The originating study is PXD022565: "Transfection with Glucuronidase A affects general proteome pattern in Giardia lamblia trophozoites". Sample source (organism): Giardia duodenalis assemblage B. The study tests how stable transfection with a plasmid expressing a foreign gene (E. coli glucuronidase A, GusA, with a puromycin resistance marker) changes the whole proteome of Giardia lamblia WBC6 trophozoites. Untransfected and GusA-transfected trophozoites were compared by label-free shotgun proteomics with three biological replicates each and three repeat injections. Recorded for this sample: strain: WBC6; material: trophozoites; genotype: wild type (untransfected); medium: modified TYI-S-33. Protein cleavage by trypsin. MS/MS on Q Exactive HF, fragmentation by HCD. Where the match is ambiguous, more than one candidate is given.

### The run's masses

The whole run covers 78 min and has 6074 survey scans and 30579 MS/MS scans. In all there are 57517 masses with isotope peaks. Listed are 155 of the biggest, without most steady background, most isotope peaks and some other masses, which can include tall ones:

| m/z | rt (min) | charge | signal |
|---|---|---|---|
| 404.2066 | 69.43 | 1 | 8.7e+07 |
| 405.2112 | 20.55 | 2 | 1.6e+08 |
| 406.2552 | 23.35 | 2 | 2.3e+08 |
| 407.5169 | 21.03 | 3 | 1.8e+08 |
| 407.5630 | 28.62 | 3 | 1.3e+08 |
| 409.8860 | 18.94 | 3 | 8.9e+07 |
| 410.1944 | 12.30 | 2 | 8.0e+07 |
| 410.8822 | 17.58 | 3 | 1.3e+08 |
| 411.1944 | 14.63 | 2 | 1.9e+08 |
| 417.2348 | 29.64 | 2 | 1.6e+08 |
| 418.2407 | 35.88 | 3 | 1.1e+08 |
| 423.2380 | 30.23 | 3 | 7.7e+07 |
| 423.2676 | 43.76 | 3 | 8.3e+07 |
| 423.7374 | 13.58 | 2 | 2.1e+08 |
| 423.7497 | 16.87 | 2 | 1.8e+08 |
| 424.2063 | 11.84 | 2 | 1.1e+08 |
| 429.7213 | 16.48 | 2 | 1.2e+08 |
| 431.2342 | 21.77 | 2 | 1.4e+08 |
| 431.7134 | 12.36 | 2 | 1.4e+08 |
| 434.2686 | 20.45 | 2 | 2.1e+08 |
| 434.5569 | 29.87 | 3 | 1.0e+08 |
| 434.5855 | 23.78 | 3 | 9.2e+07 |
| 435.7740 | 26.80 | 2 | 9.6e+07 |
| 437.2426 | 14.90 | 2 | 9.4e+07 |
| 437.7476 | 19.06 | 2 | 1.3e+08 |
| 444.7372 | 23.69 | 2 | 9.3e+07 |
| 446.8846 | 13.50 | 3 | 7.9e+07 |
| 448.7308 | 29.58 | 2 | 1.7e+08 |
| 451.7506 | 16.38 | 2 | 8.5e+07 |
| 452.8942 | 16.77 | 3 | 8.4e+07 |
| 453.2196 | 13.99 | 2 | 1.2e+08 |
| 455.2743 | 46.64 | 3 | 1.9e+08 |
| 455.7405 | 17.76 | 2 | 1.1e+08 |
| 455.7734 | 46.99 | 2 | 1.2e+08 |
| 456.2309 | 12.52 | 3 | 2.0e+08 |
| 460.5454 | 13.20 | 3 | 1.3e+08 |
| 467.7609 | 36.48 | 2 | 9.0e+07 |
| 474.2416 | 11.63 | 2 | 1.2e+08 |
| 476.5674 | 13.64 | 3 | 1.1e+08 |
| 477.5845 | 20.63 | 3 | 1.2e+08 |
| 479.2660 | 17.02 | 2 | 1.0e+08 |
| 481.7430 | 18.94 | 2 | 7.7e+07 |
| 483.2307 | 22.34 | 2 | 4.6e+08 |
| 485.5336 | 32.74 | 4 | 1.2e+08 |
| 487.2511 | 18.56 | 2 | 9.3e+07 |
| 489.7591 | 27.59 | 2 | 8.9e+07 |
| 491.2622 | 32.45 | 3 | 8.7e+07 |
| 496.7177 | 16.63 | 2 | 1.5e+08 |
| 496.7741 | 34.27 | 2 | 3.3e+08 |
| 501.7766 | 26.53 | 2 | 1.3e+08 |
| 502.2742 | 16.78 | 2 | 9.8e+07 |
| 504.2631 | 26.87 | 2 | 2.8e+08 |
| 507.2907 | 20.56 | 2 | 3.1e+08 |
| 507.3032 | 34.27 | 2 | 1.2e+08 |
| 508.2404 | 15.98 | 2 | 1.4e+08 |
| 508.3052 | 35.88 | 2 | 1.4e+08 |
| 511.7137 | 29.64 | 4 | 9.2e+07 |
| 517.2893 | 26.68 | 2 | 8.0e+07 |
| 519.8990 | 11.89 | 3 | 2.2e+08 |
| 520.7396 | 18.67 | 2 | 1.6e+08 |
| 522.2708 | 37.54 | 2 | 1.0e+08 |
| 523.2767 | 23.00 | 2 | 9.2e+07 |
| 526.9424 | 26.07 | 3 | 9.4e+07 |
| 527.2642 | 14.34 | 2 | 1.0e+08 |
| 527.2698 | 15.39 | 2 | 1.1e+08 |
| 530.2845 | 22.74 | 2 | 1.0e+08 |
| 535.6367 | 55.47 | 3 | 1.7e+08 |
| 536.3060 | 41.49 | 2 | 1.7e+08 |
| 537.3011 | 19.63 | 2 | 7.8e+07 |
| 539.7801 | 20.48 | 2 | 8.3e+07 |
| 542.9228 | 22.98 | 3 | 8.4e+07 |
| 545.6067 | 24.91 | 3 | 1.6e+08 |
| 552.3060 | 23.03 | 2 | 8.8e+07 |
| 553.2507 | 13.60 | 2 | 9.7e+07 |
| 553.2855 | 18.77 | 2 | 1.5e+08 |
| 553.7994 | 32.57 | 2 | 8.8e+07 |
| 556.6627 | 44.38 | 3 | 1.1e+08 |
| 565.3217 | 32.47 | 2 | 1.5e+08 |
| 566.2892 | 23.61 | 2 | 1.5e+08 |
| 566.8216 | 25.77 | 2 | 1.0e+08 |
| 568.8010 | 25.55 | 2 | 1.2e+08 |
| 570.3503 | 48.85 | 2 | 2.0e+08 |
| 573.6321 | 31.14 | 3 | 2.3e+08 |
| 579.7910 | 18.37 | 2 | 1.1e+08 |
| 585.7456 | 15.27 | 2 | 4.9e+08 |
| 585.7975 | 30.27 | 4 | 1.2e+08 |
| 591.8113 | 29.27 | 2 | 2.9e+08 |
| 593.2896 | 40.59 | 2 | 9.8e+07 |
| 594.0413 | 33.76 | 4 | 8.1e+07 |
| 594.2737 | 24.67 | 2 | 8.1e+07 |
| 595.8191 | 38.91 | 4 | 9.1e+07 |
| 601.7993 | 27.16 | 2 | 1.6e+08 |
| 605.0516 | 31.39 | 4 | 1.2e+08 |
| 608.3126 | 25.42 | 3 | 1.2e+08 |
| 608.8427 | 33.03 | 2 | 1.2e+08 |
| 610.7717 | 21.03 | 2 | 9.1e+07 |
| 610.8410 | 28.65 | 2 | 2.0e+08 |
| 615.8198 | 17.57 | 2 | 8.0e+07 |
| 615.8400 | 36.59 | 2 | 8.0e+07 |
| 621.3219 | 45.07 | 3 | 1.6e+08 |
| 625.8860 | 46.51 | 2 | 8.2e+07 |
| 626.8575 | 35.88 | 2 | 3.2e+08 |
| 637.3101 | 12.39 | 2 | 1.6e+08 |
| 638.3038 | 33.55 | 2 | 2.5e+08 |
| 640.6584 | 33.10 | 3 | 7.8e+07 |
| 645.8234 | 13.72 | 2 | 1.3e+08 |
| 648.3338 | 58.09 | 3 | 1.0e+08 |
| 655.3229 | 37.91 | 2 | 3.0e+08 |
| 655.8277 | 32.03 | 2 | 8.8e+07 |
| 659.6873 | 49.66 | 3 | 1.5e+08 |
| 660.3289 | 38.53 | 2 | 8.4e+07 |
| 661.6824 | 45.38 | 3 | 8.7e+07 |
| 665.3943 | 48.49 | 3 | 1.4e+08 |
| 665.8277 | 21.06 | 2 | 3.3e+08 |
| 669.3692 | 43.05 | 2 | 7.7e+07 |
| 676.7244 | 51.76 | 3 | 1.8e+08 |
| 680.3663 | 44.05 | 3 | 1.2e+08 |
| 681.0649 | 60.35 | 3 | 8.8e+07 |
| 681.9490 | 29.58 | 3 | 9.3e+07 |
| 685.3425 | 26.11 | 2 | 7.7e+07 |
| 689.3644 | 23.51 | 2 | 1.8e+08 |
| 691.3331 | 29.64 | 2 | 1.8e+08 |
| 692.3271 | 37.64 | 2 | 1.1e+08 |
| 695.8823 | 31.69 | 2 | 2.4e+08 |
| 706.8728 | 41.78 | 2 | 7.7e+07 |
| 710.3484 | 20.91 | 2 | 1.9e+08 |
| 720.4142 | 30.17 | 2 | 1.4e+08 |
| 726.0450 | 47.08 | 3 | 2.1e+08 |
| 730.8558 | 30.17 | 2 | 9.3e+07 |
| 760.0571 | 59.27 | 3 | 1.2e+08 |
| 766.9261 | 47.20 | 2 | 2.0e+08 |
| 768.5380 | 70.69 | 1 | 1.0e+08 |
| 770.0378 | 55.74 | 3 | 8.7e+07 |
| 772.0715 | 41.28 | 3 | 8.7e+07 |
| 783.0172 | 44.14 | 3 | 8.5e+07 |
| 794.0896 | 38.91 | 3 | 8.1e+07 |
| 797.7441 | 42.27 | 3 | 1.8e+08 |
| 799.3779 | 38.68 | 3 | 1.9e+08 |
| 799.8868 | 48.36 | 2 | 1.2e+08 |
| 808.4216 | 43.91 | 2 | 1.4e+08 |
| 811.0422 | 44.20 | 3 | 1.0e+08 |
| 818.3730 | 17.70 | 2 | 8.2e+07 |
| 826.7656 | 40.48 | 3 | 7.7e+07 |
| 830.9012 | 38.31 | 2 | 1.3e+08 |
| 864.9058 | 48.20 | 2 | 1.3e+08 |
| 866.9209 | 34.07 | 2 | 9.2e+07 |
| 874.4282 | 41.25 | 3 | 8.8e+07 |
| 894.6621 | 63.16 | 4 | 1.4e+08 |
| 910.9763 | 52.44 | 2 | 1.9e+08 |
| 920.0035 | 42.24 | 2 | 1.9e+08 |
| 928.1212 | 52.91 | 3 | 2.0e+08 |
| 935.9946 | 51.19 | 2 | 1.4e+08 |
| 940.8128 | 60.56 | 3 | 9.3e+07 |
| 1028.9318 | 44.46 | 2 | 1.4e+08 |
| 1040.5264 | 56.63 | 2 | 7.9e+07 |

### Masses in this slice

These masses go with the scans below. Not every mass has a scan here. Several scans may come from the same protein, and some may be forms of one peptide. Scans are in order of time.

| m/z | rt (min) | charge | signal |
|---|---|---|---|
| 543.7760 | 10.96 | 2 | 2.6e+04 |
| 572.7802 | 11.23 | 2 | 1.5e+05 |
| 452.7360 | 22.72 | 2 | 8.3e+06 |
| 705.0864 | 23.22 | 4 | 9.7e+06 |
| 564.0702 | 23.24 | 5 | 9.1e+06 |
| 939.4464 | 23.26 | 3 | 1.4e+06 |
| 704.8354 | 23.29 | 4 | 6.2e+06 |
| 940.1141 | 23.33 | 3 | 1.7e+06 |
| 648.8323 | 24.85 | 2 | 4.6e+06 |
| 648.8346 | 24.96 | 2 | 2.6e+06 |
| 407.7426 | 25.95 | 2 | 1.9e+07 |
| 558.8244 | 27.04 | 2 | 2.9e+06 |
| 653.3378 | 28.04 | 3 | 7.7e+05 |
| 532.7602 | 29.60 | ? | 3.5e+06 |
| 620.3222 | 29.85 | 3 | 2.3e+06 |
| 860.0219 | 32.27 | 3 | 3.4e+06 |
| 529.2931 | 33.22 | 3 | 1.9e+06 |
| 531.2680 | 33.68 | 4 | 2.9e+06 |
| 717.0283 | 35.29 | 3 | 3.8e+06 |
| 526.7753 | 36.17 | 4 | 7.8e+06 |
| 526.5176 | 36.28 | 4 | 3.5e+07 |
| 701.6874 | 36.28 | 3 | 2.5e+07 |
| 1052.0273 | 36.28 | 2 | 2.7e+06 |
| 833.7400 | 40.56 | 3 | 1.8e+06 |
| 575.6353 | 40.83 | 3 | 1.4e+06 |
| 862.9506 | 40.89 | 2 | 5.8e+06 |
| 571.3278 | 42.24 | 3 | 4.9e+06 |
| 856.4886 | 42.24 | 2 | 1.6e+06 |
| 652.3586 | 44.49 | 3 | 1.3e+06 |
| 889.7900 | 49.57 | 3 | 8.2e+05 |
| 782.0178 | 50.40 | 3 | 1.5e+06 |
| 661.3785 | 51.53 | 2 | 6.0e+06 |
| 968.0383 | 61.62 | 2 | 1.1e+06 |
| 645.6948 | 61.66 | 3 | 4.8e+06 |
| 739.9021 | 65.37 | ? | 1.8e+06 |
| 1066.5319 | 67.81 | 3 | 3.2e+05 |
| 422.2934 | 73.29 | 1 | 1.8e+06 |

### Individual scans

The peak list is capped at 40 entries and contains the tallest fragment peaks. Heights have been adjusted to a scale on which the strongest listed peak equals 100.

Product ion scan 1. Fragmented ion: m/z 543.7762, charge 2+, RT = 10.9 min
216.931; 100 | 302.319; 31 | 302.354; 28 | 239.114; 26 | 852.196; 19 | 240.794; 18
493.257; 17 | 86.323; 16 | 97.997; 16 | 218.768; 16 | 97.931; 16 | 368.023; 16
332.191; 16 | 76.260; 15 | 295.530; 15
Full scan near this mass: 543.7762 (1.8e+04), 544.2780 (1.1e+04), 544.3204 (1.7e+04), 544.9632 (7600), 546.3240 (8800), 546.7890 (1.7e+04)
Candidate sequences:
- THLHEHGQK, probability 75%
Peaks accounted for: {"332.19": "y3", "493.26": "y8++", "239.11": "b2"}

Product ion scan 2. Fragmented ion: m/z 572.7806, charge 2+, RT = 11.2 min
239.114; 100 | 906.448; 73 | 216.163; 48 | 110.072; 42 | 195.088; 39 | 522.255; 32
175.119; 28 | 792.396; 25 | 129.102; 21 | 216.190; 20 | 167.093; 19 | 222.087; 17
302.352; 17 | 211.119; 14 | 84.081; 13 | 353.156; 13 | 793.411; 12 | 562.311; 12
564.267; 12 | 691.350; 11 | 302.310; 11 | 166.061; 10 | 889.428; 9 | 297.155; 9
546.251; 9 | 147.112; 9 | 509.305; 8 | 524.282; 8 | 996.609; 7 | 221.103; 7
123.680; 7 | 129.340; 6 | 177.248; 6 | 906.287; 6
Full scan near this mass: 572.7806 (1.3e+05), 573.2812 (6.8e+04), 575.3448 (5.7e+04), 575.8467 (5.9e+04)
Candidate sequences:
- THNTEMQKR, probability 99%
Peaks accounted for: {"175.12": "y1", "562.31": "y4", "691.35": "y5", "792.40": "y6", "906.45": "y7", "522.26": "y8++", "239.11": "b2", "353.16": "b3", "889.43": "y7-NH3", "221.10": "b2-H2O", "211.12": "a2", "564.27": "precursor-NH3++", "84.08": "imm K-NH3", "110.07": "imm H"}

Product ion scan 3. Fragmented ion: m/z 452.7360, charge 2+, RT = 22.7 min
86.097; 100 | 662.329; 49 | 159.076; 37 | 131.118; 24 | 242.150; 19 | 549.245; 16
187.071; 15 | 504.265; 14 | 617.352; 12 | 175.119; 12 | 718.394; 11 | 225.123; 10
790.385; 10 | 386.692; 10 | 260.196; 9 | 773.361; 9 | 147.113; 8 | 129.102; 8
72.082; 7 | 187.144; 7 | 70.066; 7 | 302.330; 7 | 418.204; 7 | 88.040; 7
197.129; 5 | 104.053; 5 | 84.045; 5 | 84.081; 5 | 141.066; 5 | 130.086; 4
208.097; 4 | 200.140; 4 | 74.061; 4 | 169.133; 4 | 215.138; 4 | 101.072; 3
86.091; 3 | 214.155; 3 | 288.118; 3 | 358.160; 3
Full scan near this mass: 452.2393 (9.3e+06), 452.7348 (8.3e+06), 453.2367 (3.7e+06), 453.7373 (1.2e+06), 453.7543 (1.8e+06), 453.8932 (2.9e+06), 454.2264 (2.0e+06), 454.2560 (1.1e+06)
Candidate sequences:
- DATIDELK, probability 99%
Peaks accounted for: {"147.11": "y1", "260.20": "y2", "504.27": "y4", "617.35": "y5", "718.39": "y6", "187.07": "b2", "288.12": "b3", "129.10": "y1-H2O", "130.09": "y1-NH3", "88.04": "a1", "159.08": "a2", "187.14": "int(TI-CO)", "197.13": "int(TI-H2O)", "215.14": "int(TI)", "358.16": "int(IDE)", "74.06": "imm T", "84.05": "imm E-H2O", "84.08": "imm K-NH3", "86.10": "imm L/I"}

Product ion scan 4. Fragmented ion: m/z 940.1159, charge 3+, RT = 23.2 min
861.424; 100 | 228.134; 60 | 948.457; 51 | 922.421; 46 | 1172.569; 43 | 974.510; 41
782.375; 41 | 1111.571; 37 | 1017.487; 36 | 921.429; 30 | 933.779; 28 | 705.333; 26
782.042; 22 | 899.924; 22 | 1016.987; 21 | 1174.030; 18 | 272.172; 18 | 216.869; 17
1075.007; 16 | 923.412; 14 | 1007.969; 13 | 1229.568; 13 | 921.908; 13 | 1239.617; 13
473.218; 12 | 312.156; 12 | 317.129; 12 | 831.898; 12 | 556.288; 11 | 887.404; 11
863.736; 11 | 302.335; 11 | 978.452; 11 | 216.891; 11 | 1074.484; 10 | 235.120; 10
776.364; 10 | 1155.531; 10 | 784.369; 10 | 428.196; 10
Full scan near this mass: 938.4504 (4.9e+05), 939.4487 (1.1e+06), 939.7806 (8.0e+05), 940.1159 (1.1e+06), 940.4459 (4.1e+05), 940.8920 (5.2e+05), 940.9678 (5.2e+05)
Candidate sequences:
- GVAMNPVDHPHGGGNHQHIGVSSC(cam)VPR at M+2, probability 99%
Peaks accounted for: {"272.17": "y2", "705.33": "y6", "861.42": "y8", "974.51": "y9", "1111.57": "y10", "556.29": "y10++", "1239.62": "y11", "899.92": "y17++", "948.46": "y18++", "1016.99": "y19++", "1074.48": "y20++", "1172.57": "y22++", "1229.57": "y23++", "863.74": "y24+++", "228.13": "b3", "473.22": "b5", "784.37": "b8", "921.43": "b9", "1155.53": "b11", "921.91": "b18++", "978.45": "b19++", "1007.97": "y19-H2O++", "933.78": "precursor-NH3+++", "235.12": "int(HP)", "312.16": "int(PVD)", "317.13": "int(AMN)", "1017.49": "y19++ isotope"}

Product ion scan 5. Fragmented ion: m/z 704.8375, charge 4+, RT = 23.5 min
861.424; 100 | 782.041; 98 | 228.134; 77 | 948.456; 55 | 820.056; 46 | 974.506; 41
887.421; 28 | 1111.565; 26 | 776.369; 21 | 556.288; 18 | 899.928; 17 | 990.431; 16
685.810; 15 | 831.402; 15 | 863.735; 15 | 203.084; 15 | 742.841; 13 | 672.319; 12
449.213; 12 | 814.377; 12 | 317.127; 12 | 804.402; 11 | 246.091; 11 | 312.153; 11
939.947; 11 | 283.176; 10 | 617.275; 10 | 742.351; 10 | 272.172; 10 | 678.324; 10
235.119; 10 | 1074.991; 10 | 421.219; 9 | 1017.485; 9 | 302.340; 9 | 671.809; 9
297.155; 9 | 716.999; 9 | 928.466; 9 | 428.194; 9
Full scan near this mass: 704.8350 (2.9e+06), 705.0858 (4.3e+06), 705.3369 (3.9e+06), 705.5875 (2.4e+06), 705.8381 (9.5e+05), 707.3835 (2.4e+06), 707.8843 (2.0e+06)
Candidate sequences:
- GVAMNPVDHPHGGGNHQHIGVSSC(cam)VPR, probability 99%
Peaks accounted for: {"272.17": "y2", "804.40": "y7", "861.42": "y8", "974.51": "y9", "1111.57": "y10", "556.29": "y10++", "831.40": "y16++", "899.93": "y17++", "948.46": "y18++", "678.32": "y19+++", "782.04": "y22+++", "820.06": "y23+++", "863.74": "y24+++", "887.42": "y25+++", "228.13": "b3", "939.95": "y18-NH3++", "203.08": "int(AM)", "235.12": "int(HP)", "246.09": "int(MN)", "312.15": "int(PVD)", "317.13": "int(AMN)", "449.21": "int(PVDH)"}

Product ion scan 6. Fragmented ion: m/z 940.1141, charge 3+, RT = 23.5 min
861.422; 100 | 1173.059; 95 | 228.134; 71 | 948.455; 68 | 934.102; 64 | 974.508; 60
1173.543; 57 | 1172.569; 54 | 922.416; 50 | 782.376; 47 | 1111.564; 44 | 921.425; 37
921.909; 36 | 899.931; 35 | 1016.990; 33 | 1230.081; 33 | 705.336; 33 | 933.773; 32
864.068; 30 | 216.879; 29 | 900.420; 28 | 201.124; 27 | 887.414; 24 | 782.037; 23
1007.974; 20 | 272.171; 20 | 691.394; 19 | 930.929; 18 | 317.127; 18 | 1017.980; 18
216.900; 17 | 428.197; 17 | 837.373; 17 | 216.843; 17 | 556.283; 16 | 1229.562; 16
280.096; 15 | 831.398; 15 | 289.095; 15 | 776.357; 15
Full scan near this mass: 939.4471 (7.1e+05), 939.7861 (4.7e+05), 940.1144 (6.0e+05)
Candidate sequences:
- GVAMNPVDHPHGGGNHQHIGVSSC(cam)VPR at M+2, probability 90%
Peaks accounted for: {"272.17": "y2", "705.34": "y6", "861.42": "y8", "974.51": "y9", "1111.56": "y10", "556.28": "y10++", "831.40": "y16++", "899.93": "y17++", "948.46": "y18++", "1016.99": "y19++", "1172.57": "y22++", "1229.56": "y23++", "887.41": "y25+++", "228.13": "b3", "921.43": "b9", "921.91": "b18++", "1007.97": "y19-H2O++", "933.77": "precursor-NH3+++", "317.13": "int(AMN)", "922.42": "b18++ isotope", "934.10": "precursor-NH3+++ isotope"}

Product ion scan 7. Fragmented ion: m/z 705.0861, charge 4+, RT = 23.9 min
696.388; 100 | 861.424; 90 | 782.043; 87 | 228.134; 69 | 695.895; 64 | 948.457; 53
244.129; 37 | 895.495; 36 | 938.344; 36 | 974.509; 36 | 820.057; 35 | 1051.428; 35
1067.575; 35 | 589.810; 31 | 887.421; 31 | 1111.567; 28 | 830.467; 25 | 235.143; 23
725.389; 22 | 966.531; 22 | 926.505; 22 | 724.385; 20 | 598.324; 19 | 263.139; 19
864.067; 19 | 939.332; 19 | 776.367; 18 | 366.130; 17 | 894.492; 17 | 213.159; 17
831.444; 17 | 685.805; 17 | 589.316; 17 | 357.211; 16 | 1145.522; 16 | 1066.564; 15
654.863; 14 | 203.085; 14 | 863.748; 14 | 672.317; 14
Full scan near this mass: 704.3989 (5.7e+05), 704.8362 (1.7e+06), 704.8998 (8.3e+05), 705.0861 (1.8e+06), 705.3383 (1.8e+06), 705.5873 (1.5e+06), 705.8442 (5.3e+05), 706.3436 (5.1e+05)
Candidate sequences:
- GVAMNPVDHPHGGGNHQHIGVSSC(cam)VPR at M+1, probability 85%
Peaks accounted for: {"861.42": "y8", "974.51": "y9", "1111.57": "y10", "948.46": "y18++", "782.04": "y22+++", "820.06": "y23+++", "887.42": "y25+++", "228.13": "b3", "244.13": "int(GVS)", "357.21": "int(IGVS)"}

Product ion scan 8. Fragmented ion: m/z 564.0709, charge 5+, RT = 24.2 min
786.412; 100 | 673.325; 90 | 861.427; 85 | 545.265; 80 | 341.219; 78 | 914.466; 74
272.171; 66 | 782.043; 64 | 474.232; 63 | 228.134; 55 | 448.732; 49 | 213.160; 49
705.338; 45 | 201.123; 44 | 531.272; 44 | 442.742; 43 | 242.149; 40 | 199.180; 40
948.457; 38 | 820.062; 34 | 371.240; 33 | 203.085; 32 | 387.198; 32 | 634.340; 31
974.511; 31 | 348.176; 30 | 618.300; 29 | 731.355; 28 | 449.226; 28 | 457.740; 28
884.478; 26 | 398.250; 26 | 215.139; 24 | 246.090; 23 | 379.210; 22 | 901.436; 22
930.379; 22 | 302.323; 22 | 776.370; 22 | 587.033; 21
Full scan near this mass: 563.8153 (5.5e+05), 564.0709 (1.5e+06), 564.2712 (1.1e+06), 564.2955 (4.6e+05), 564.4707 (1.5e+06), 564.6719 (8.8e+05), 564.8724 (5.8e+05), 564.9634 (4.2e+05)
The same neutral mass as scan 5, in a different charge state. Recurring here: scan 5's b3, y2, y8, y9, y18++, y22+++ and y23+++.
Candidate sequences:
- GVAMNPVDHPHGGGNHQHIGVSSC(cam)VPR, probability 90%
Peaks accounted for: {"272.17": "y2", "371.24": "y3", "531.27": "y4", "618.30": "y5", "705.34": "y6", "861.43": "y8", "974.51": "y9", "948.46": "y18++", "782.04": "y22+++", "820.06": "y23+++", "228.13": "b3", "379.21": "int(QHI)"}

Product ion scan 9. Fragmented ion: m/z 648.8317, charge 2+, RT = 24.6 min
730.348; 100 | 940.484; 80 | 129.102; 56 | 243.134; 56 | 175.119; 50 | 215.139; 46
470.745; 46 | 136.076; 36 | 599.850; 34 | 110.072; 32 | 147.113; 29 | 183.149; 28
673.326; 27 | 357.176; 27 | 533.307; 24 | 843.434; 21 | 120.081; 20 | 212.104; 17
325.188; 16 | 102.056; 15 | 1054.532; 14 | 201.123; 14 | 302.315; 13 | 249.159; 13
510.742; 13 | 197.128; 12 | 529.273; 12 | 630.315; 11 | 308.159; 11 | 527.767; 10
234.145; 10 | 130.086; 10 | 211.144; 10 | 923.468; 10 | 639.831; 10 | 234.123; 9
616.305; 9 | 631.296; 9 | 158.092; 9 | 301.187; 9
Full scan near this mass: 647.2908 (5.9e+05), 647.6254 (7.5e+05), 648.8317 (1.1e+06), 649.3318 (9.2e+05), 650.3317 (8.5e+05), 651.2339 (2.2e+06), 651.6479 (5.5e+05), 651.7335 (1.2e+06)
Candidate sequences:
- LENPLGGSGGNGPK, probability 99%
Peaks accounted for: {"147.11": "y1", "301.19": "y3", "529.27": "y6", "616.31": "y7", "673.33": "y8", "730.35": "y9", "843.43": "y10", "940.48": "y11", "470.75": "y11++", "1054.53": "y12", "527.77": "y12++", "243.13": "b2", "357.18": "b3", "129.10": "y1-H2O", "130.09": "y1-NH3", "215.14": "a2", "639.83": "precursor-H2O++", "183.15": "int(PL-CO)", "211.14": "int(PL)", "212.10": "int(NP)", "325.19": "int(NPL)", "102.06": "imm E"}

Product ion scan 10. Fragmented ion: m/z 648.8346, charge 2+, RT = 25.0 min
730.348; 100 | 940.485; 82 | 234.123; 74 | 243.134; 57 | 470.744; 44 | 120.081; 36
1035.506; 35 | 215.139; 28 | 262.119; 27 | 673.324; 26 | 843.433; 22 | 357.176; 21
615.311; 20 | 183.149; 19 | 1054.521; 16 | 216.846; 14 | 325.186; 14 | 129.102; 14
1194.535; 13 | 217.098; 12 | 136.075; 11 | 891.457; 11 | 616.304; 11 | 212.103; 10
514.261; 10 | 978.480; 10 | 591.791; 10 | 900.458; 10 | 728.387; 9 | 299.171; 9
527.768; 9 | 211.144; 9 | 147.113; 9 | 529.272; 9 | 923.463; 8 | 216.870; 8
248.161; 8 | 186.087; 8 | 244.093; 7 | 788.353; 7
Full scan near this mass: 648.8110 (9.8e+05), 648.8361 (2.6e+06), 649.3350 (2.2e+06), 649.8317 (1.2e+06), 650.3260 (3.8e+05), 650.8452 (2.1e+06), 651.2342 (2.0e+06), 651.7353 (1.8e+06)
Same precursor as scan 9 and at about the same time. Shared peaks include scan 9's y7, y8, y9, y10, y11, y11++, y12 and y12++.
Candidate sequences:
- LENPLGGSGGNGPK, probability 90%
Peaks accounted for: {"147.11": "y1", "529.27": "y6", "616.30": "y7", "673.32": "y8", "730.35": "y9", "843.43": "y10", "940.49": "y11", "470.74": "y11++", "1054.52": "y12", "527.77": "y12++", "243.13": "b2", "357.18": "b3", "129.10": "y1-H2O", "923.46": "y11-NH3", "215.14": "a2", "183.15": "int(PL-CO)", "211.14": "int(PL)", "212.10": "int(NP)", "244.09": "int(EN)", "325.19": "int(NPL)"}

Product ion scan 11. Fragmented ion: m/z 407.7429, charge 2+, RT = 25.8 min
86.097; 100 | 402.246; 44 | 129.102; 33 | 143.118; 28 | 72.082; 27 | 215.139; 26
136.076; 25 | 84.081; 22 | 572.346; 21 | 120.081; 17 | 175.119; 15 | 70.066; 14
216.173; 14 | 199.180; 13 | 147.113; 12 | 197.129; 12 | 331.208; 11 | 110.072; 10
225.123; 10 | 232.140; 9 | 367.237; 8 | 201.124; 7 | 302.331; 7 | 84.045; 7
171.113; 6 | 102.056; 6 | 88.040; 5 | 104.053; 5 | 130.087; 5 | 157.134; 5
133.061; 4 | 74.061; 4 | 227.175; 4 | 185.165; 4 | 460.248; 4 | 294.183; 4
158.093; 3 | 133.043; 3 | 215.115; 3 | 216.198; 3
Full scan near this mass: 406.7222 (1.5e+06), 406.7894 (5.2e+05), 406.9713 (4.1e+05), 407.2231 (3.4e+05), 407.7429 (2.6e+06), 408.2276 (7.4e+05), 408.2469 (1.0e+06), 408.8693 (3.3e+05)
Candidate sequences:
- ELGIAVGR, probability 99%
Peaks accounted for: {"175.12": "y1", "232.14": "y2", "331.21": "y3", "402.25": "y4", "572.35": "y6", "158.09": "y1-NH3", "215.12": "y2-NH3", "225.12": "b2-H2O", "102.06": "a1", "215.14": "a2", "143.12": "int(LG-CO)", "171.11": "int(LG)", "72.08": "imm V", "84.05": "imm E-H2O", "86.10": "imm L/I"}

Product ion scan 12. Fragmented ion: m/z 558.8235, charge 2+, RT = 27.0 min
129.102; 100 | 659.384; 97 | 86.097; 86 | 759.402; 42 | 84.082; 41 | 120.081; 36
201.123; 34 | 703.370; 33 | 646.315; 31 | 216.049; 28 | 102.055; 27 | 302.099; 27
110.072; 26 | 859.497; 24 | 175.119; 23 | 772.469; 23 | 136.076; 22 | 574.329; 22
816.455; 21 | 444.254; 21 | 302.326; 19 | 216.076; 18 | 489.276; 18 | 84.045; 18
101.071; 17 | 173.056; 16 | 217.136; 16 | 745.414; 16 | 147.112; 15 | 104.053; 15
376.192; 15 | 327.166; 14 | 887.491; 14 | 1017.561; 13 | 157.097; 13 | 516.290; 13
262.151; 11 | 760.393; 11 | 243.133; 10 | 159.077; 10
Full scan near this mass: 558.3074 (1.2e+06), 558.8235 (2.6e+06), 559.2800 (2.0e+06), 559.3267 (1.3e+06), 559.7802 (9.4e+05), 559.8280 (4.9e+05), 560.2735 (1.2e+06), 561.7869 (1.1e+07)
Candidate sequences:
- VGTSIVAINSR, probability 99%
Peaks accounted for: {"175.12": "y1", "262.15": "y2", "376.19": "y3", "489.28": "y4", "659.38": "y6", "772.47": "y7", "859.50": "y8", "1017.56": "y10", "157.10": "b2", "327.17": "b4-H2O", "129.10": "a2", "159.08": "int(GT)", "201.12": "int(SI)", "86.10": "imm L/I"}
Probably co-isolated: DGELEALQSR, charge 2, m/z 559.28; its peaks: b2 173.06, b3 302.10, y5 574.33, y6 703.37, y7 816.46

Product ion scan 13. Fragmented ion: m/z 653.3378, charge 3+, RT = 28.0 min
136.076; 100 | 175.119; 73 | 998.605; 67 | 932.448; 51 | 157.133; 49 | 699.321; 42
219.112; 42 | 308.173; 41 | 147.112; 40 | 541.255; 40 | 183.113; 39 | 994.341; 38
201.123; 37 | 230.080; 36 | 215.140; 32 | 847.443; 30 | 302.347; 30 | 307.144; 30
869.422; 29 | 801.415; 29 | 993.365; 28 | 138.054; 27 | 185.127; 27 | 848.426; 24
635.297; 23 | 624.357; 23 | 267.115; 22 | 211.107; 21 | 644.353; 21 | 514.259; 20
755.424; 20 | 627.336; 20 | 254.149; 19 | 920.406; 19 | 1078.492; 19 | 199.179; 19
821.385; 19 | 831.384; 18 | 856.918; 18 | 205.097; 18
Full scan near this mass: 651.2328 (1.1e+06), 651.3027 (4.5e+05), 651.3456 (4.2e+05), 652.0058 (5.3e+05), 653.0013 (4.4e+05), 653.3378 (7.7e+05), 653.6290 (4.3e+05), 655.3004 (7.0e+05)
Candidate sequences:
- IRDELKGFEAVSAPHC(cam)K at M+1, probability 90%
Peaks accounted for: {"147.11": "y1", "307.14": "y2", "541.26": "y4", "699.32": "y6", "869.42": "y8", "514.26": "b4", "627.34": "b5"}

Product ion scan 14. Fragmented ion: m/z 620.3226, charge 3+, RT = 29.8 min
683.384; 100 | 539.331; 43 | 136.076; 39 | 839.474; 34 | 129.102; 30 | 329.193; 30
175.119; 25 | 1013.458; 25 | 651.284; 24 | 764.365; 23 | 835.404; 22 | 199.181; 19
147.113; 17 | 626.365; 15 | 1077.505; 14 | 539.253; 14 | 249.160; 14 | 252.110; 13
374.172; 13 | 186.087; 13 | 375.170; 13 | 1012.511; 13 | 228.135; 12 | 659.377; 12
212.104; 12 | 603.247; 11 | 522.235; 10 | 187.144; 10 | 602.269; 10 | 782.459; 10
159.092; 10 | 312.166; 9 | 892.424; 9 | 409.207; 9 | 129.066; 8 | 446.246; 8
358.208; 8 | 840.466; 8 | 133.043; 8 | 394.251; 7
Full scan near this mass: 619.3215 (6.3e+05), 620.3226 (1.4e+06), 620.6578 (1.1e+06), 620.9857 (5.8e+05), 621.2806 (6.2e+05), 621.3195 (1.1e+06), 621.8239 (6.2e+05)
Candidate sequences:
- NHNGVELAGQGVGSPLPGR, probability 99%
Peaks accounted for: {"175.12": "y1", "329.19": "y3", "539.33": "y5", "626.37": "y6", "683.38": "y7", "782.46": "y8", "839.47": "y9", "252.11": "b2", "522.24": "b5", "651.28": "b6", "764.37": "b7", "835.40": "b8", "892.42": "b9", "1077.51": "b11", "539.25": "b11++", "312.17": "y3-NH3", "374.17": "b7-NH3++", "409.21": "b8-H2O++", "129.07": "int(AG)", "186.09": "int(GQ)"}

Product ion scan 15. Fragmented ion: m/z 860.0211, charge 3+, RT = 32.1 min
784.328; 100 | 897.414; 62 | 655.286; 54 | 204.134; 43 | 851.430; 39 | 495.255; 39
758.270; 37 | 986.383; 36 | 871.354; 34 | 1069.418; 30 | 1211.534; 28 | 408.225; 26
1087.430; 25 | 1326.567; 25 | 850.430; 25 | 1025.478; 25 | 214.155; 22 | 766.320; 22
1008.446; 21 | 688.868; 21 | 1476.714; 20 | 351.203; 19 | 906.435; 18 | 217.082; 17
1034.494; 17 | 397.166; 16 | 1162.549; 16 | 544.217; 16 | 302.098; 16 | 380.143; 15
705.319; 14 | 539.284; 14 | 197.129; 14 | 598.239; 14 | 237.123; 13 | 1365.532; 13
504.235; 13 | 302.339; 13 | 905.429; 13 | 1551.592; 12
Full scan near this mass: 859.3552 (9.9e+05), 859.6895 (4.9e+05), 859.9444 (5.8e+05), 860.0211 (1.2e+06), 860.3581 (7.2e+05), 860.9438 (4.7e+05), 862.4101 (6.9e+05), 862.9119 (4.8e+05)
Candidate sequences:
- C(cam)VHSNC(cam)IDTYDGEQIEC(cam)SGFGK at M+2, probability 99%
Peaks accounted for: {"204.13": "y2", "351.20": "y3", "408.23": "y4", "495.26": "y5", "655.29": "y6", "784.33": "y7", "897.41": "y8", "1025.48": "y9", "1211.53": "y11", "1326.57": "y12", "397.17": "b3", "598.24": "b5", "758.27": "b6", "871.35": "b7", "986.38": "b8", "1087.43": "b9", "544.22": "b9++", "1365.53": "b11", "1551.59": "b13", "766.32": "y7-H2O", "1008.45": "y9-NH3", "504.24": "y9-H2O++", "1069.42": "b9-H2O", "217.08": "int(DT)", "302.10": "int(DGE)", "380.14": "int(DTY)"}

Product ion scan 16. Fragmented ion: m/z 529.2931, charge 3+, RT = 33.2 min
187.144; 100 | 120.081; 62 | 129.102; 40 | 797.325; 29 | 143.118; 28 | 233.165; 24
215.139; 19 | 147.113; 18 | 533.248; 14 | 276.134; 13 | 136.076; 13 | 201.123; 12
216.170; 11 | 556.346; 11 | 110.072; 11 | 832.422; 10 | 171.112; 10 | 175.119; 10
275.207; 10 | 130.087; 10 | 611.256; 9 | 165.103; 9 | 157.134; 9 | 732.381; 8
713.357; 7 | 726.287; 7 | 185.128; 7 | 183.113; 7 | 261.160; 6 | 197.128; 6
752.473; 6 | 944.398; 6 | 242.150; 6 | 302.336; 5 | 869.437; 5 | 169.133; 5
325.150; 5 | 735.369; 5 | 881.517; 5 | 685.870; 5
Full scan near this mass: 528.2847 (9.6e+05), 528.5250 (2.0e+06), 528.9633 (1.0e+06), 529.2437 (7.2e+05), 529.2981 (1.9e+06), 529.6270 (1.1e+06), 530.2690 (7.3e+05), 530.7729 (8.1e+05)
Candidate sequences:
- KAGVSLPTPSEC(cam)LVK, probability 85%
Peaks accounted for: {"147.11": "y1", "735.37": "y6", "832.42": "y7", "556.35": "b6", "129.10": "y1-H2O", "130.09": "y1-NH3", "183.11": "b2-NH3", "120.08": "b3-H2O++"}

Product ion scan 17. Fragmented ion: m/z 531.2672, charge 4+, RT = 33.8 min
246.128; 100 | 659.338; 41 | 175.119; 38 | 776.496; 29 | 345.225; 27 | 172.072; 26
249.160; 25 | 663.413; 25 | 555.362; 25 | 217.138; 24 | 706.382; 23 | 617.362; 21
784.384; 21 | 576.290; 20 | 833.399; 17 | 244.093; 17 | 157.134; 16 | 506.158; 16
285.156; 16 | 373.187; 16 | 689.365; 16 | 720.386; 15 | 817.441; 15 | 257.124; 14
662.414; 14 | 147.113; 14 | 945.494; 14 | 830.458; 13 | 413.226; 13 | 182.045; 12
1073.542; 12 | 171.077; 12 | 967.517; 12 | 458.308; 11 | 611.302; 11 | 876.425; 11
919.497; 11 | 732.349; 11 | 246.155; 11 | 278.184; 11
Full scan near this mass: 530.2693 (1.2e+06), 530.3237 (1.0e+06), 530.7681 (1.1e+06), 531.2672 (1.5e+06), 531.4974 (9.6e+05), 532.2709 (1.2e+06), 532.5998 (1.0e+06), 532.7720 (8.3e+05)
Candidate sequences:
- DM(ox)NELPVTVHHGSMPIVAR at M+3, probability 90%
Peaks accounted for: {"175.12": "y1", "246.16": "y2", "345.23": "y3", "458.31": "y4", "555.36": "y5", "278.18": "y5++", "830.46": "y8", "967.52": "y9", "506.16": "b4"}

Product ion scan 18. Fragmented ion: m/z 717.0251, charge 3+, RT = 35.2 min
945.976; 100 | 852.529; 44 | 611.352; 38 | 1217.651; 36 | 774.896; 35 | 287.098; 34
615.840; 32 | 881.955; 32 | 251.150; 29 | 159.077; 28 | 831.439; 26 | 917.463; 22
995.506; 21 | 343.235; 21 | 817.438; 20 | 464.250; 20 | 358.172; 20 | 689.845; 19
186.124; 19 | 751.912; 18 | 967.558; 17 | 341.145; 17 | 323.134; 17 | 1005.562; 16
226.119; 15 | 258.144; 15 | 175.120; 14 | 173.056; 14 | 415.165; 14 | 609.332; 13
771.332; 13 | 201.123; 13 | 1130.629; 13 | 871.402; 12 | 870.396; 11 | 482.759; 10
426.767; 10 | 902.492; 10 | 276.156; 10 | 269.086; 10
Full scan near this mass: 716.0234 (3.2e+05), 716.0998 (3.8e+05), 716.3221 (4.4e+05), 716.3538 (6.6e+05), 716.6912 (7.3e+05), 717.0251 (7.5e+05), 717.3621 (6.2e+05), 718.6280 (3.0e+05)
Candidate sequences:
- GDNVEMATISYDPVNKAPVK at M+1, probability 99%
Peaks accounted for: {"343.24": "y3", "852.53": "y8", "426.77": "y8++", "967.56": "y9", "1130.63": "y10", "1217.65": "y11", "609.33": "y11++", "751.91": "y14++", "817.44": "y15++", "881.96": "y16++", "173.06": "b2", "287.10": "b3", "269.09": "b3-H2O"}

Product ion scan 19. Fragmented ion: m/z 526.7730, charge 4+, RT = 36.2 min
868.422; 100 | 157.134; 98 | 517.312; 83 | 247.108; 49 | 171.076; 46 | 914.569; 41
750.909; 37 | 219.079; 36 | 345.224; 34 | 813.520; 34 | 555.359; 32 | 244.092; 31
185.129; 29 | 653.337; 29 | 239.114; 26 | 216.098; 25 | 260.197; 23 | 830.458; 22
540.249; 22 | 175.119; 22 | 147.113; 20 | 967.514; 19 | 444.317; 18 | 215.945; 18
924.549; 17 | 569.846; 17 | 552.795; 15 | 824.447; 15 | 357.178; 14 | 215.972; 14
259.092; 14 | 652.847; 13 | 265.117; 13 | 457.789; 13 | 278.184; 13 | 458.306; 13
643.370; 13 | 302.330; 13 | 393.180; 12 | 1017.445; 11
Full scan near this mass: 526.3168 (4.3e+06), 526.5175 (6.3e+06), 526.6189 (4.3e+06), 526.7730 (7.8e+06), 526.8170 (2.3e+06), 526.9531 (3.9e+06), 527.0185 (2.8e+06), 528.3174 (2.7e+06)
Candidate sequences:
- DMNELPVTVHHGSMPIVAR at M+1, probability 85%
Peaks accounted for: {"175.12": "y1", "345.22": "y3", "458.31": "y4", "555.36": "y5", "278.18": "y5++", "830.46": "y8", "967.51": "y9", "552.80": "y10++", "652.85": "y12++", "750.91": "y14++", "219.08": "a2", "357.18": "int(NEL)"}

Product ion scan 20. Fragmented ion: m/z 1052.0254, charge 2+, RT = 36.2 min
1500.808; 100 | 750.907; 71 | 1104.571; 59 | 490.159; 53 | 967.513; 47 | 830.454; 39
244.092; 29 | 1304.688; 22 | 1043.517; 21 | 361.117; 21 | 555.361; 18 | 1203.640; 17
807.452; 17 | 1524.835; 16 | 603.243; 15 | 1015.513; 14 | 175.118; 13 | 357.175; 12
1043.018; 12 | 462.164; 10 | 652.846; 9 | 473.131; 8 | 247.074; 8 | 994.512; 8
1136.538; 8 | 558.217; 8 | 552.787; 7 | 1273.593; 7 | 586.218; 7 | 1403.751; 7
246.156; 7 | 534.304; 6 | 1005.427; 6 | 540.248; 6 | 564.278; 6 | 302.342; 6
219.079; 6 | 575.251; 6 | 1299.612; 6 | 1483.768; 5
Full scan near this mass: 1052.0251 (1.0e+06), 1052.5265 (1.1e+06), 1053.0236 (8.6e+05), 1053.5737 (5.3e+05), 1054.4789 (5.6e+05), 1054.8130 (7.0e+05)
Candidate sequences:
- DMNELPVTVHHGSMPIVAR, probability 99%
Peaks accounted for: {"175.12": "y1", "246.16": "y2", "555.36": "y5", "830.45": "y8", "967.51": "y9", "1104.57": "y10", "552.79": "y10++", "1203.64": "y11", "1304.69": "y12", "652.85": "y12++", "1403.75": "y13", "1500.81": "y14", "750.91": "y14++", "807.45": "y15++", "994.51": "y18++", "247.07": "b2", "361.12": "b3", "490.16": "b4", "603.24": "b5", "1136.54": "b10", "1273.59": "b11", "1483.77": "y14-NH3", "473.13": "b4-NH3", "586.22": "b5-NH3", "219.08": "a2", "462.16": "a4", "575.25": "a5", "1043.02": "precursor-H2O++", "1043.52": "precursor-NH3++", "244.09": "int(NE)", "357.18": "int(NEL)", "534.30": "int(PVTVH)"}

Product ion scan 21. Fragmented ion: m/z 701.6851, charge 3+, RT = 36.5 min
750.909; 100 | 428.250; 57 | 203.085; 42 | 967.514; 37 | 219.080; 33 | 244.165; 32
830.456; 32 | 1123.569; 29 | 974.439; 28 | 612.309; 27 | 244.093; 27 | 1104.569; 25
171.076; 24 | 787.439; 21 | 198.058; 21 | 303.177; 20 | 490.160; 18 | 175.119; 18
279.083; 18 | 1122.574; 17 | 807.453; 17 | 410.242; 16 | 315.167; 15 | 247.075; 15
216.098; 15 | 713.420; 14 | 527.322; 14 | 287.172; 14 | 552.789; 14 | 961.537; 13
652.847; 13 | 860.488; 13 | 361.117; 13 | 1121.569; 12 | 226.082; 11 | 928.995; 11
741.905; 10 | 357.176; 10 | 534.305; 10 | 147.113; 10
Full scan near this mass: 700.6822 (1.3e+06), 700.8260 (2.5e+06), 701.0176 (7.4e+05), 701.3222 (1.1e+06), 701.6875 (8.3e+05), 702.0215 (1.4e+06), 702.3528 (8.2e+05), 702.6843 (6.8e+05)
The same neutral mass as scan 20, in a different charge state and at about the same time. Recurring here: that scan's y1, y8, y9, y10, y10++, y12++, y14++ and y15++.
Candidate sequences:
- DMNELPVTVHHGSMPIVAR, probability 99%
Peaks accounted for: {"175.12": "y1", "830.46": "y8", "967.51": "y9", "1104.57": "y10", "552.79": "y10++", "652.85": "y12++", "750.91": "y14++", "807.45": "y15++", "929.00": "y17++", "247.08": "b2", "361.12": "b3", "490.16": "b4", "741.91": "y14-H2O++", "219.08": "a2", "216.10": "int(NE-CO)", "226.08": "int(NE-H2O)", "244.09": "int(NE)", "357.18": "int(NEL)", "534.31": "int(PVTVH)"}
Probably co-isolated: M(ox)MC(cam)TFSVVPSPK, charge 2, m/z 700.32; its peaks: y1 147.11, y2 244.17, b2 279.08, y4 428.25, y5 527.32, y7 713.42, y8 860.49, y9 961.54, y10 1121.57

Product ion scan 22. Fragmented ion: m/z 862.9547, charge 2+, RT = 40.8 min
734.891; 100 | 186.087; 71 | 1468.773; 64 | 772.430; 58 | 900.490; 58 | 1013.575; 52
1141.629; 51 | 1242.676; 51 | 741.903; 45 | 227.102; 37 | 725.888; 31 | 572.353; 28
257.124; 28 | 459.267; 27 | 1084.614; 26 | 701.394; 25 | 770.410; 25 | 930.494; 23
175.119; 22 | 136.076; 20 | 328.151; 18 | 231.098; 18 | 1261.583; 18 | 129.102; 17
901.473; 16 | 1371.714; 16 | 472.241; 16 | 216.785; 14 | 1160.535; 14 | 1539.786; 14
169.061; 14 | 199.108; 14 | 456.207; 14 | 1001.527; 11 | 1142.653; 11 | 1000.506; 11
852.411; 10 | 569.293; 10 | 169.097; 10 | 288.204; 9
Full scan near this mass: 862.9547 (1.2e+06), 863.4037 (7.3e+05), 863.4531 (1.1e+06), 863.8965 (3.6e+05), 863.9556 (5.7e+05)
Candidate sequences:
- GQAPETGALQAELGNLR, probability 90%
Peaks accounted for: {"175.12": "y1", "288.20": "y2", "459.27": "y4", "572.35": "y5", "701.39": "y6", "772.43": "y7", "900.49": "y8", "1013.58": "y9", "1084.61": "y10", "1141.63": "y11", "1242.68": "y12", "1371.71": "y13", "1468.77": "y14", "734.89": "y14++", "770.41": "y15++", "186.09": "b2", "257.12": "b3", "725.89": "y14-H2O++", "169.06": "b2-NH3", "169.10": "int(AP)", "199.11": "int(PE-CO)", "227.10": "int(PE)", "231.10": "int(ET)", "328.15": "int(PET)", "456.21": "int(PETGA)", "569.29": "int(PETGAL)"}

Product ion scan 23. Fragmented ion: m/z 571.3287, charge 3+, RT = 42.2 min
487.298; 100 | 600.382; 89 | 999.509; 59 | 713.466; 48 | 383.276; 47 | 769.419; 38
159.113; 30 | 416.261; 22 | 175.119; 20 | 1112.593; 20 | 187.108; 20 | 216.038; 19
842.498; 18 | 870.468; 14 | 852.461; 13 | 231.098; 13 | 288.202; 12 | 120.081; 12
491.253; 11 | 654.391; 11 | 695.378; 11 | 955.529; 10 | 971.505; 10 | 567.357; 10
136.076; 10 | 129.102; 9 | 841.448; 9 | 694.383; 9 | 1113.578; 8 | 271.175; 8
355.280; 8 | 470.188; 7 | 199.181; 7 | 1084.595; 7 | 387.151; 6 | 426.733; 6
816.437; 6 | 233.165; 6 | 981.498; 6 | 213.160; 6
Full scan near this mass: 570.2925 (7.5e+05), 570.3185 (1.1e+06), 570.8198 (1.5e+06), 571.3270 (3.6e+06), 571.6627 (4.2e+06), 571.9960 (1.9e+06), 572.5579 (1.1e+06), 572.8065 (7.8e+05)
Candidate sequences:
- RILPSSDTELLAQLR, probability 99%
Peaks accounted for: {"175.12": "y1", "288.20": "y2", "416.26": "y3", "487.30": "y4", "600.38": "y5", "713.47": "y6", "383.28": "b3", "567.36": "b5", "654.39": "b6", "769.42": "b7", "870.47": "b8", "999.51": "b9", "1112.59": "b10", "271.18": "y2-NH3", "852.46": "b8-H2O", "426.73": "b8-H2O++", "981.50": "b9-H2O", "491.25": "b9-H2O++", "355.28": "a3", "1084.60": "a10", "231.10": "int(TE)", "387.15": "int(PSSD)"}

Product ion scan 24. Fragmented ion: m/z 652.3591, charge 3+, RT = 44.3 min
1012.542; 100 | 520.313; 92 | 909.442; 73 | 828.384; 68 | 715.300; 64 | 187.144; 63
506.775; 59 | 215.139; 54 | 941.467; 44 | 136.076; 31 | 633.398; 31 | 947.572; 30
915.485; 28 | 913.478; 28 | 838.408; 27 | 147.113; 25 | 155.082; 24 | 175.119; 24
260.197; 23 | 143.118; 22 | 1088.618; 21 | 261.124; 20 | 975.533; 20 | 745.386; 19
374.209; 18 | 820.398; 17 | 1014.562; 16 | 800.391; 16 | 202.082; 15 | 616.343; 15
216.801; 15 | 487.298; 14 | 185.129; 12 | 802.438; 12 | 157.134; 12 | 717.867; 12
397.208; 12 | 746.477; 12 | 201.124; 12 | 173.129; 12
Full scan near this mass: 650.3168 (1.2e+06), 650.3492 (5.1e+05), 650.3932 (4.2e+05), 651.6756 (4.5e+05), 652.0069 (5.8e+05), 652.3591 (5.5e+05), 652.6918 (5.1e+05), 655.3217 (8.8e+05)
Candidate sequences:
- LAAEHGSTAAVSNLLPYLK, probability 99%
Peaks accounted for: {"147.11": "y1", "260.20": "y2", "520.31": "y4", "633.40": "y5", "746.48": "y6", "185.13": "b2", "838.41": "b9", "909.44": "b10", "820.40": "b9-H2O", "157.13": "a2", "374.21": "int(LPY)", "136.08": "imm Y"}

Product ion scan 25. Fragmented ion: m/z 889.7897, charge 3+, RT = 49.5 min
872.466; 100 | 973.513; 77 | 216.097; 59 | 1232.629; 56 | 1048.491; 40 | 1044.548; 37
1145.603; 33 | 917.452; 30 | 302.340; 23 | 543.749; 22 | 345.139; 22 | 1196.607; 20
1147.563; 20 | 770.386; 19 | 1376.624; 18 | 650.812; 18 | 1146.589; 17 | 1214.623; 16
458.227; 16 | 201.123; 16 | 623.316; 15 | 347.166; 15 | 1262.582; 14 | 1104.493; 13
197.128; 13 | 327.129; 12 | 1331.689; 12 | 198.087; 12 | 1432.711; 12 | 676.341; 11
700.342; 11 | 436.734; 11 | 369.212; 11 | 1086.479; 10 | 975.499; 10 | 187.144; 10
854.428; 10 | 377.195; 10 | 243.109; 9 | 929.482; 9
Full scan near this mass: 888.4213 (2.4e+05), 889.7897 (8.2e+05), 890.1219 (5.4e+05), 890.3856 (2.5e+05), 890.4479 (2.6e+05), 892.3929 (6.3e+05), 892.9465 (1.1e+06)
Candidate sequences:
- NTEINC(cam)TVTAITVSTATPVEAVAM(ox)R at M+2, probability 30%
- NTEINC(cam)TVTAITVSTATP(ox)VEAVAMR at M+2, probability 5%
The site of the modification is ambiguous.
Fragments explained for the first candidate: {"216.10": "b2", "345.14": "b3", "458.23": "b4", "1104.49": "b10", "198.09": "b2-H2O", "327.13": "b3-H2O", "1086.48": "b10-H2O"}

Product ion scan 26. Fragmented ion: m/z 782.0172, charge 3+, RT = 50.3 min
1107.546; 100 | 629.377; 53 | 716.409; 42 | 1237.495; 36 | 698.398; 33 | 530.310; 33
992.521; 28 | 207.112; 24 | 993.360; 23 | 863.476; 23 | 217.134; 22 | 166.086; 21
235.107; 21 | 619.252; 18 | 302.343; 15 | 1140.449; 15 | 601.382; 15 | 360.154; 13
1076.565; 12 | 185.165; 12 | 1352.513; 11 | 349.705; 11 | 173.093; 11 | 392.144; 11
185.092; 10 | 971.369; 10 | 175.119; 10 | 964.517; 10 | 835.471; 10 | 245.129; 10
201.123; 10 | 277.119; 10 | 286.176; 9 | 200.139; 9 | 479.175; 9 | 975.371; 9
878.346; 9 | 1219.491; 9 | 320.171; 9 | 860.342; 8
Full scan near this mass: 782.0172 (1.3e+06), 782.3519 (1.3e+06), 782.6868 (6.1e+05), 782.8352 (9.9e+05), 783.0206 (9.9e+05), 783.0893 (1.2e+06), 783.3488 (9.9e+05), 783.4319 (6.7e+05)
Candidate sequences:
- RYPIVSFEDPFDEEDHTTF, probability 99%
Peaks accounted for: {"166.09": "y1", "878.35": "y7", "1140.45": "y9", "1237.50": "y10", "619.25": "y10++", "320.17": "b2", "530.31": "b4", "629.38": "b5", "716.41": "b6", "863.48": "b7", "992.52": "b8", "1107.55": "b9", "860.34": "y7-H2O", "975.37": "y8-H2O", "1219.49": "y10-H2O", "698.40": "b6-H2O", "349.71": "b6-H2O++", "601.38": "a5", "207.11": "int(SF-CO)", "217.13": "int(PF-CO)", "235.11": "int(SF)", "245.13": "int(PF)", "277.12": "int(FE)", "360.15": "int(DPF)", "392.14": "int(FED)", "479.18": "int(SFED)"}

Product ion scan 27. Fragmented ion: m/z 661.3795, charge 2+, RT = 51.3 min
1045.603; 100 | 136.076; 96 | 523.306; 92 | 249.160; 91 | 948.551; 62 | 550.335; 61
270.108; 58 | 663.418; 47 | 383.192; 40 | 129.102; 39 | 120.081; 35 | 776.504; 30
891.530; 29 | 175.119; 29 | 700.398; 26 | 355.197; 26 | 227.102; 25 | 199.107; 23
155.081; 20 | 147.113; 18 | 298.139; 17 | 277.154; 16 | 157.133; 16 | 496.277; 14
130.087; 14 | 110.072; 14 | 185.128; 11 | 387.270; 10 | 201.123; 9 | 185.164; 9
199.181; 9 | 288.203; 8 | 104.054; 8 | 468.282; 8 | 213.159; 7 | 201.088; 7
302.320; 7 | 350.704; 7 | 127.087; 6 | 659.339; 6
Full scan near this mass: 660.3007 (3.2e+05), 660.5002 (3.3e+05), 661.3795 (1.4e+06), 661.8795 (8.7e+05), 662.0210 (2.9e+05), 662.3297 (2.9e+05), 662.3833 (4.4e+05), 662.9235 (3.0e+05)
Candidate sequences:
- YLPGDLIYVIR, probability 99%
Peaks accounted for: {"175.12": "y1", "288.20": "y2", "387.27": "y3", "550.34": "y4", "663.42": "y5", "776.50": "y6", "891.53": "y7", "948.55": "y8", "1045.60": "y9", "523.31": "y9++", "277.15": "b2", "659.34": "b6", "249.16": "a2", "127.09": "int(PG-CO)", "155.08": "int(PG)", "185.16": "int(VI-CO)", "213.16": "int(VI)", "270.11": "int(PGD)", "383.19": "int(LPGD)", "496.28": "int(PGDLI)", "136.08": "imm Y"}

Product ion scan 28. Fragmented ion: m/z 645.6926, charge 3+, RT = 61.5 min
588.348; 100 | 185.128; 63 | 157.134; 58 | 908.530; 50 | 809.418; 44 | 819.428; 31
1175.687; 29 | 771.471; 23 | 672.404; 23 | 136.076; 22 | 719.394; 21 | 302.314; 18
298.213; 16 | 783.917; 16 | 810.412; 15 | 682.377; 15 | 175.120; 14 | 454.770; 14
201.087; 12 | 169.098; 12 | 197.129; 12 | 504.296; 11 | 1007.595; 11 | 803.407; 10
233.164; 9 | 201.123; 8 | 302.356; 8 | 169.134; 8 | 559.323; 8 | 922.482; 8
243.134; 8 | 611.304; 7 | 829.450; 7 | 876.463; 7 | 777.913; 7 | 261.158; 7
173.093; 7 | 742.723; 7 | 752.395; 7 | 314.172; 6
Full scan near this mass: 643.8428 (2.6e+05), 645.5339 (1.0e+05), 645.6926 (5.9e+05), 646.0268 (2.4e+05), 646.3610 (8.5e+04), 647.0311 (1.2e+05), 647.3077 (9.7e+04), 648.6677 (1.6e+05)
Candidate sequences:
- ALIAEFDPAVHVLEAALR, probability 99%
Peaks accounted for: {"175.12": "y1", "559.32": "y5", "672.40": "y6", "771.47": "y7", "908.53": "y8", "454.77": "y8++", "1007.60": "y9", "504.30": "y9++", "1175.69": "y11", "588.35": "y11++", "719.39": "y13++", "783.92": "y14++", "819.43": "y15++", "185.13": "b2", "298.21": "b3", "157.13": "a2", "169.10": "int(PA)", "173.09": "int(AE-CO)", "201.09": "int(AE)", "243.13": "int(LE)", "314.17": "int(IAE)"}

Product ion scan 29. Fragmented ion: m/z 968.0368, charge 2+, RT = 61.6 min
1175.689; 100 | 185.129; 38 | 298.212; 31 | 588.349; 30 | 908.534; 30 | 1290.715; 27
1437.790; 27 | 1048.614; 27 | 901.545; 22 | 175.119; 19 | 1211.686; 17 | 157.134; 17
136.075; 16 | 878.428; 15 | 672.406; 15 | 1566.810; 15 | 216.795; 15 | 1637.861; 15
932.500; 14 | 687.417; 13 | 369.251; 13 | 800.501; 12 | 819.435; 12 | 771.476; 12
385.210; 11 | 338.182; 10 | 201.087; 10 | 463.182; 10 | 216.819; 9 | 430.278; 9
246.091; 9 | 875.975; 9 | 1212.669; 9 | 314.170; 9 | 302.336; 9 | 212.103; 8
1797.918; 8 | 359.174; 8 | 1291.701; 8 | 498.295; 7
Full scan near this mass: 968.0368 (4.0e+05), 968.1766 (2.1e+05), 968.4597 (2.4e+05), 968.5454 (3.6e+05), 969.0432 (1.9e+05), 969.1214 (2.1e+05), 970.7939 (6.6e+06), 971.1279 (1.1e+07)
The same neutral mass as scan 28, in a different charge state and at about the same time. Recurring here: that scan's b3, y1, y6, y7, y8, y11, y11++ and y15++.
Candidate sequences:
- ALIAEFDPAVHVLEAALR, probability 99%
Peaks accounted for: {"175.12": "y1", "430.28": "y4", "672.41": "y6", "771.48": "y7", "908.53": "y8", "1175.69": "y11", "588.35": "y11++", "1290.72": "y12", "1437.79": "y13", "1566.81": "y14", "1637.86": "y15", "819.44": "y15++", "875.98": "y16++", "185.13": "b2", "298.21": "b3", "369.25": "b4", "498.30": "b5", "157.13": "a2", "201.09": "int(AE)", "314.17": "int(IAE)", "385.21": "int(LEAA)", "463.18": "int(AEFD)"}

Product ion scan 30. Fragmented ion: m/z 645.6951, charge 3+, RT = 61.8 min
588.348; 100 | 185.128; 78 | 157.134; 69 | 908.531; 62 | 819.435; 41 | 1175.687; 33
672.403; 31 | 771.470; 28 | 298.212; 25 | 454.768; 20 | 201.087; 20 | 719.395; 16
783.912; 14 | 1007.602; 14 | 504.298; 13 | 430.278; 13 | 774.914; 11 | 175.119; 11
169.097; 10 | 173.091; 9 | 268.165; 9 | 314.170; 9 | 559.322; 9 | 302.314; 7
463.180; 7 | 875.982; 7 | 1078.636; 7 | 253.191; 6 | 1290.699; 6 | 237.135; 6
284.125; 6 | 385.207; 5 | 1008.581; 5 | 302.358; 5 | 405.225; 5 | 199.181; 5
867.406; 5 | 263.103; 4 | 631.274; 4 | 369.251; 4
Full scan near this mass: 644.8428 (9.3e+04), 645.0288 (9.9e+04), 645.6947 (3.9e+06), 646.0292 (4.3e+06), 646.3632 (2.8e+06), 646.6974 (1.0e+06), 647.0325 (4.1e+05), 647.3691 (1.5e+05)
The same neutral mass as scan 29, at another charge and at about the same time. Shared peaks include scan 29's y4, y6, y7, y8, y11, y11++, y15++ and y16++.
Candidate sequences:
- ALIAEFDPAVHVLEAALR, probability 99%
Peaks accounted for: {"175.12": "y1", "430.28": "y4", "559.32": "y5", "672.40": "y6", "771.47": "y7", "908.53": "y8", "454.77": "y8++", "1007.60": "y9", "504.30": "y9++", "1078.64": "y10", "1175.69": "y11", "588.35": "y11++", "719.40": "y13++", "783.91": "y14++", "819.44": "y15++", "875.98": "y16++", "185.13": "b2", "298.21": "b3", "369.25": "b4", "774.91": "y14-H2O++", "157.13": "a2", "169.10": "int(PA)", "173.09": "int(AE-CO)", "201.09": "int(AE)", "237.14": "int(VH)", "263.10": "int(FD)", "268.17": "int(PAV)", "284.13": "int(DPA)", "314.17": "int(IAE)", "385.21": "int(LEAA)", "405.23": "int(PAVH)", "463.18": "int(AEFD)"}

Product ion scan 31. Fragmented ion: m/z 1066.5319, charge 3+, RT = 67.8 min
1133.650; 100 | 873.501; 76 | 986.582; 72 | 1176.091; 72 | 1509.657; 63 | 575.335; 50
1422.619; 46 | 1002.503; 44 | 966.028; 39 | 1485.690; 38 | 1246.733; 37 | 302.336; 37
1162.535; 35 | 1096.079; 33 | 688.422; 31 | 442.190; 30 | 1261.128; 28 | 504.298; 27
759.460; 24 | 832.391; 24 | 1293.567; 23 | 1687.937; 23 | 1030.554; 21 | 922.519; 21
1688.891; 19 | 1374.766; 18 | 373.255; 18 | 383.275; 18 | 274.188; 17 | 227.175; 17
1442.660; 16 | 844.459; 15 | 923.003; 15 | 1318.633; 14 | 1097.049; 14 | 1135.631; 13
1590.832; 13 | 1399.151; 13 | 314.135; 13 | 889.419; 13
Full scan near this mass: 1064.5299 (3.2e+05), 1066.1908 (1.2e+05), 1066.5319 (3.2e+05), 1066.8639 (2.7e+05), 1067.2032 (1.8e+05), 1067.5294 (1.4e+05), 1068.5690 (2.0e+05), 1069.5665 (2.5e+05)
Candidate sequences:
- RLISSC(cam)DGLC(cam)MESPSEQLFLNALAMVVR at M+1, probability 99%
Peaks accounted for: {"274.19": "y2", "373.26": "y3", "504.30": "y4", "575.34": "y5", "688.42": "y6", "759.46": "y7", "873.50": "y8", "986.58": "y9", "1133.65": "y10", "1246.73": "y11", "1687.94": "y15", "844.46": "y15++", "383.28": "b3", "832.39": "b7", "889.42": "b8", "1002.50": "b9", "1162.54": "b10", "1293.57": "b11", "1422.62": "b12", "1509.66": "b13", "1399.15": "y25-NH3++", "227.18": "int(LI)", "314.14": "int(ESP)", "442.19": "int(PSEQ)"}

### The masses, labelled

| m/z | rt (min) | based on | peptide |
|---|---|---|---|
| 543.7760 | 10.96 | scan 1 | THLHEHGQK (uncertain) |
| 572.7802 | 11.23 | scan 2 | THNTEMQKR |
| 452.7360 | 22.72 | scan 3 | DATIDELK |
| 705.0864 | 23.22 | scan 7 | GVAMNPVDHPHGGGNHQHIGVSSC(cam)VPR at M+1 |
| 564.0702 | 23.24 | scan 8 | GVAMNPVDHPHGGGNHQHIGVSSC(cam)VPR |
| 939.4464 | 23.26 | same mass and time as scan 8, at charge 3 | GVAMNPVDHPHGGGNHQHIGVSSC(cam)VPR |
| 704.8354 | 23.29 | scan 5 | GVAMNPVDHPHGGGNHQHIGVSSC(cam)VPR |
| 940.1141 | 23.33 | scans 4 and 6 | GVAMNPVDHPHGGGNHQHIGVSSC(cam)VPR at M+2 |
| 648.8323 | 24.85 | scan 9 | LENPLGGSGGNGPK |
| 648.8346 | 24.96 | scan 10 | LENPLGGSGGNGPK |
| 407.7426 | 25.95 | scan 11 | ELGIAVGR |
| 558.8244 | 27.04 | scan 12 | VGTSIVAINSR |
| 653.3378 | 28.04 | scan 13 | IRDELKGFEAVSAPHC(cam)K at M+1 |
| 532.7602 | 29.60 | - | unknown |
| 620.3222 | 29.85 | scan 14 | NHNGVELAGQGVGSPLPGR |
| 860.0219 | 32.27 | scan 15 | C(cam)VHSNC(cam)IDTYDGEQIEC(cam)SGFGK at M+2 |
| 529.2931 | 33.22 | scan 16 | KAGVSLPTPSEC(cam)LVK |
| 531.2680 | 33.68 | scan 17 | DM(ox)NELPVTVHHGSMPIVAR at M+3 |
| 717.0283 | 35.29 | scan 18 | GDNVEMATISYDPVNKAPVK at M+1 |
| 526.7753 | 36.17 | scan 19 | DMNELPVTVHHGSMPIVAR at M+1 |
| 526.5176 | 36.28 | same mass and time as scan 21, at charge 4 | DMNELPVTVHHGSMPIVAR |
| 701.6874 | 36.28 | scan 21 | DMNELPVTVHHGSMPIVAR |
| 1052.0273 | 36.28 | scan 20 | DMNELPVTVHHGSMPIVAR |
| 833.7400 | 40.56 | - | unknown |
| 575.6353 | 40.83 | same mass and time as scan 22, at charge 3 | GQAPETGALQAELGNLR |
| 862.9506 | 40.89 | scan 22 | GQAPETGALQAELGNLR |
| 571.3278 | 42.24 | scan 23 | RILPSSDTELLAQLR |
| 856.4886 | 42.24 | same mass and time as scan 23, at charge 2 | RILPSSDTELLAQLR |
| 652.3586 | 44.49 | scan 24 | LAAEHGSTAAVSNLLPYLK |
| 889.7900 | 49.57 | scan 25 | NTEINC(cam)TVTAITVSTATPVEAVAM(ox)R at M+2 (only a guess) |
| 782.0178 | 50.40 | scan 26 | RYPIVSFEDPFDEEDHTTF |
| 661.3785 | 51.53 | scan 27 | YLPGDLIYVIR |
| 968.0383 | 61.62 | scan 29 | ALIAEFDPAVHVLEAALR |
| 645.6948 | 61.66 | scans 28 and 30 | ALIAEFDPAVHVLEAALR |
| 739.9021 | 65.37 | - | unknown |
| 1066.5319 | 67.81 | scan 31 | RLISSC(cam)DGLC(cam)MESPSEQLFLNALAMVVR at M+1 |
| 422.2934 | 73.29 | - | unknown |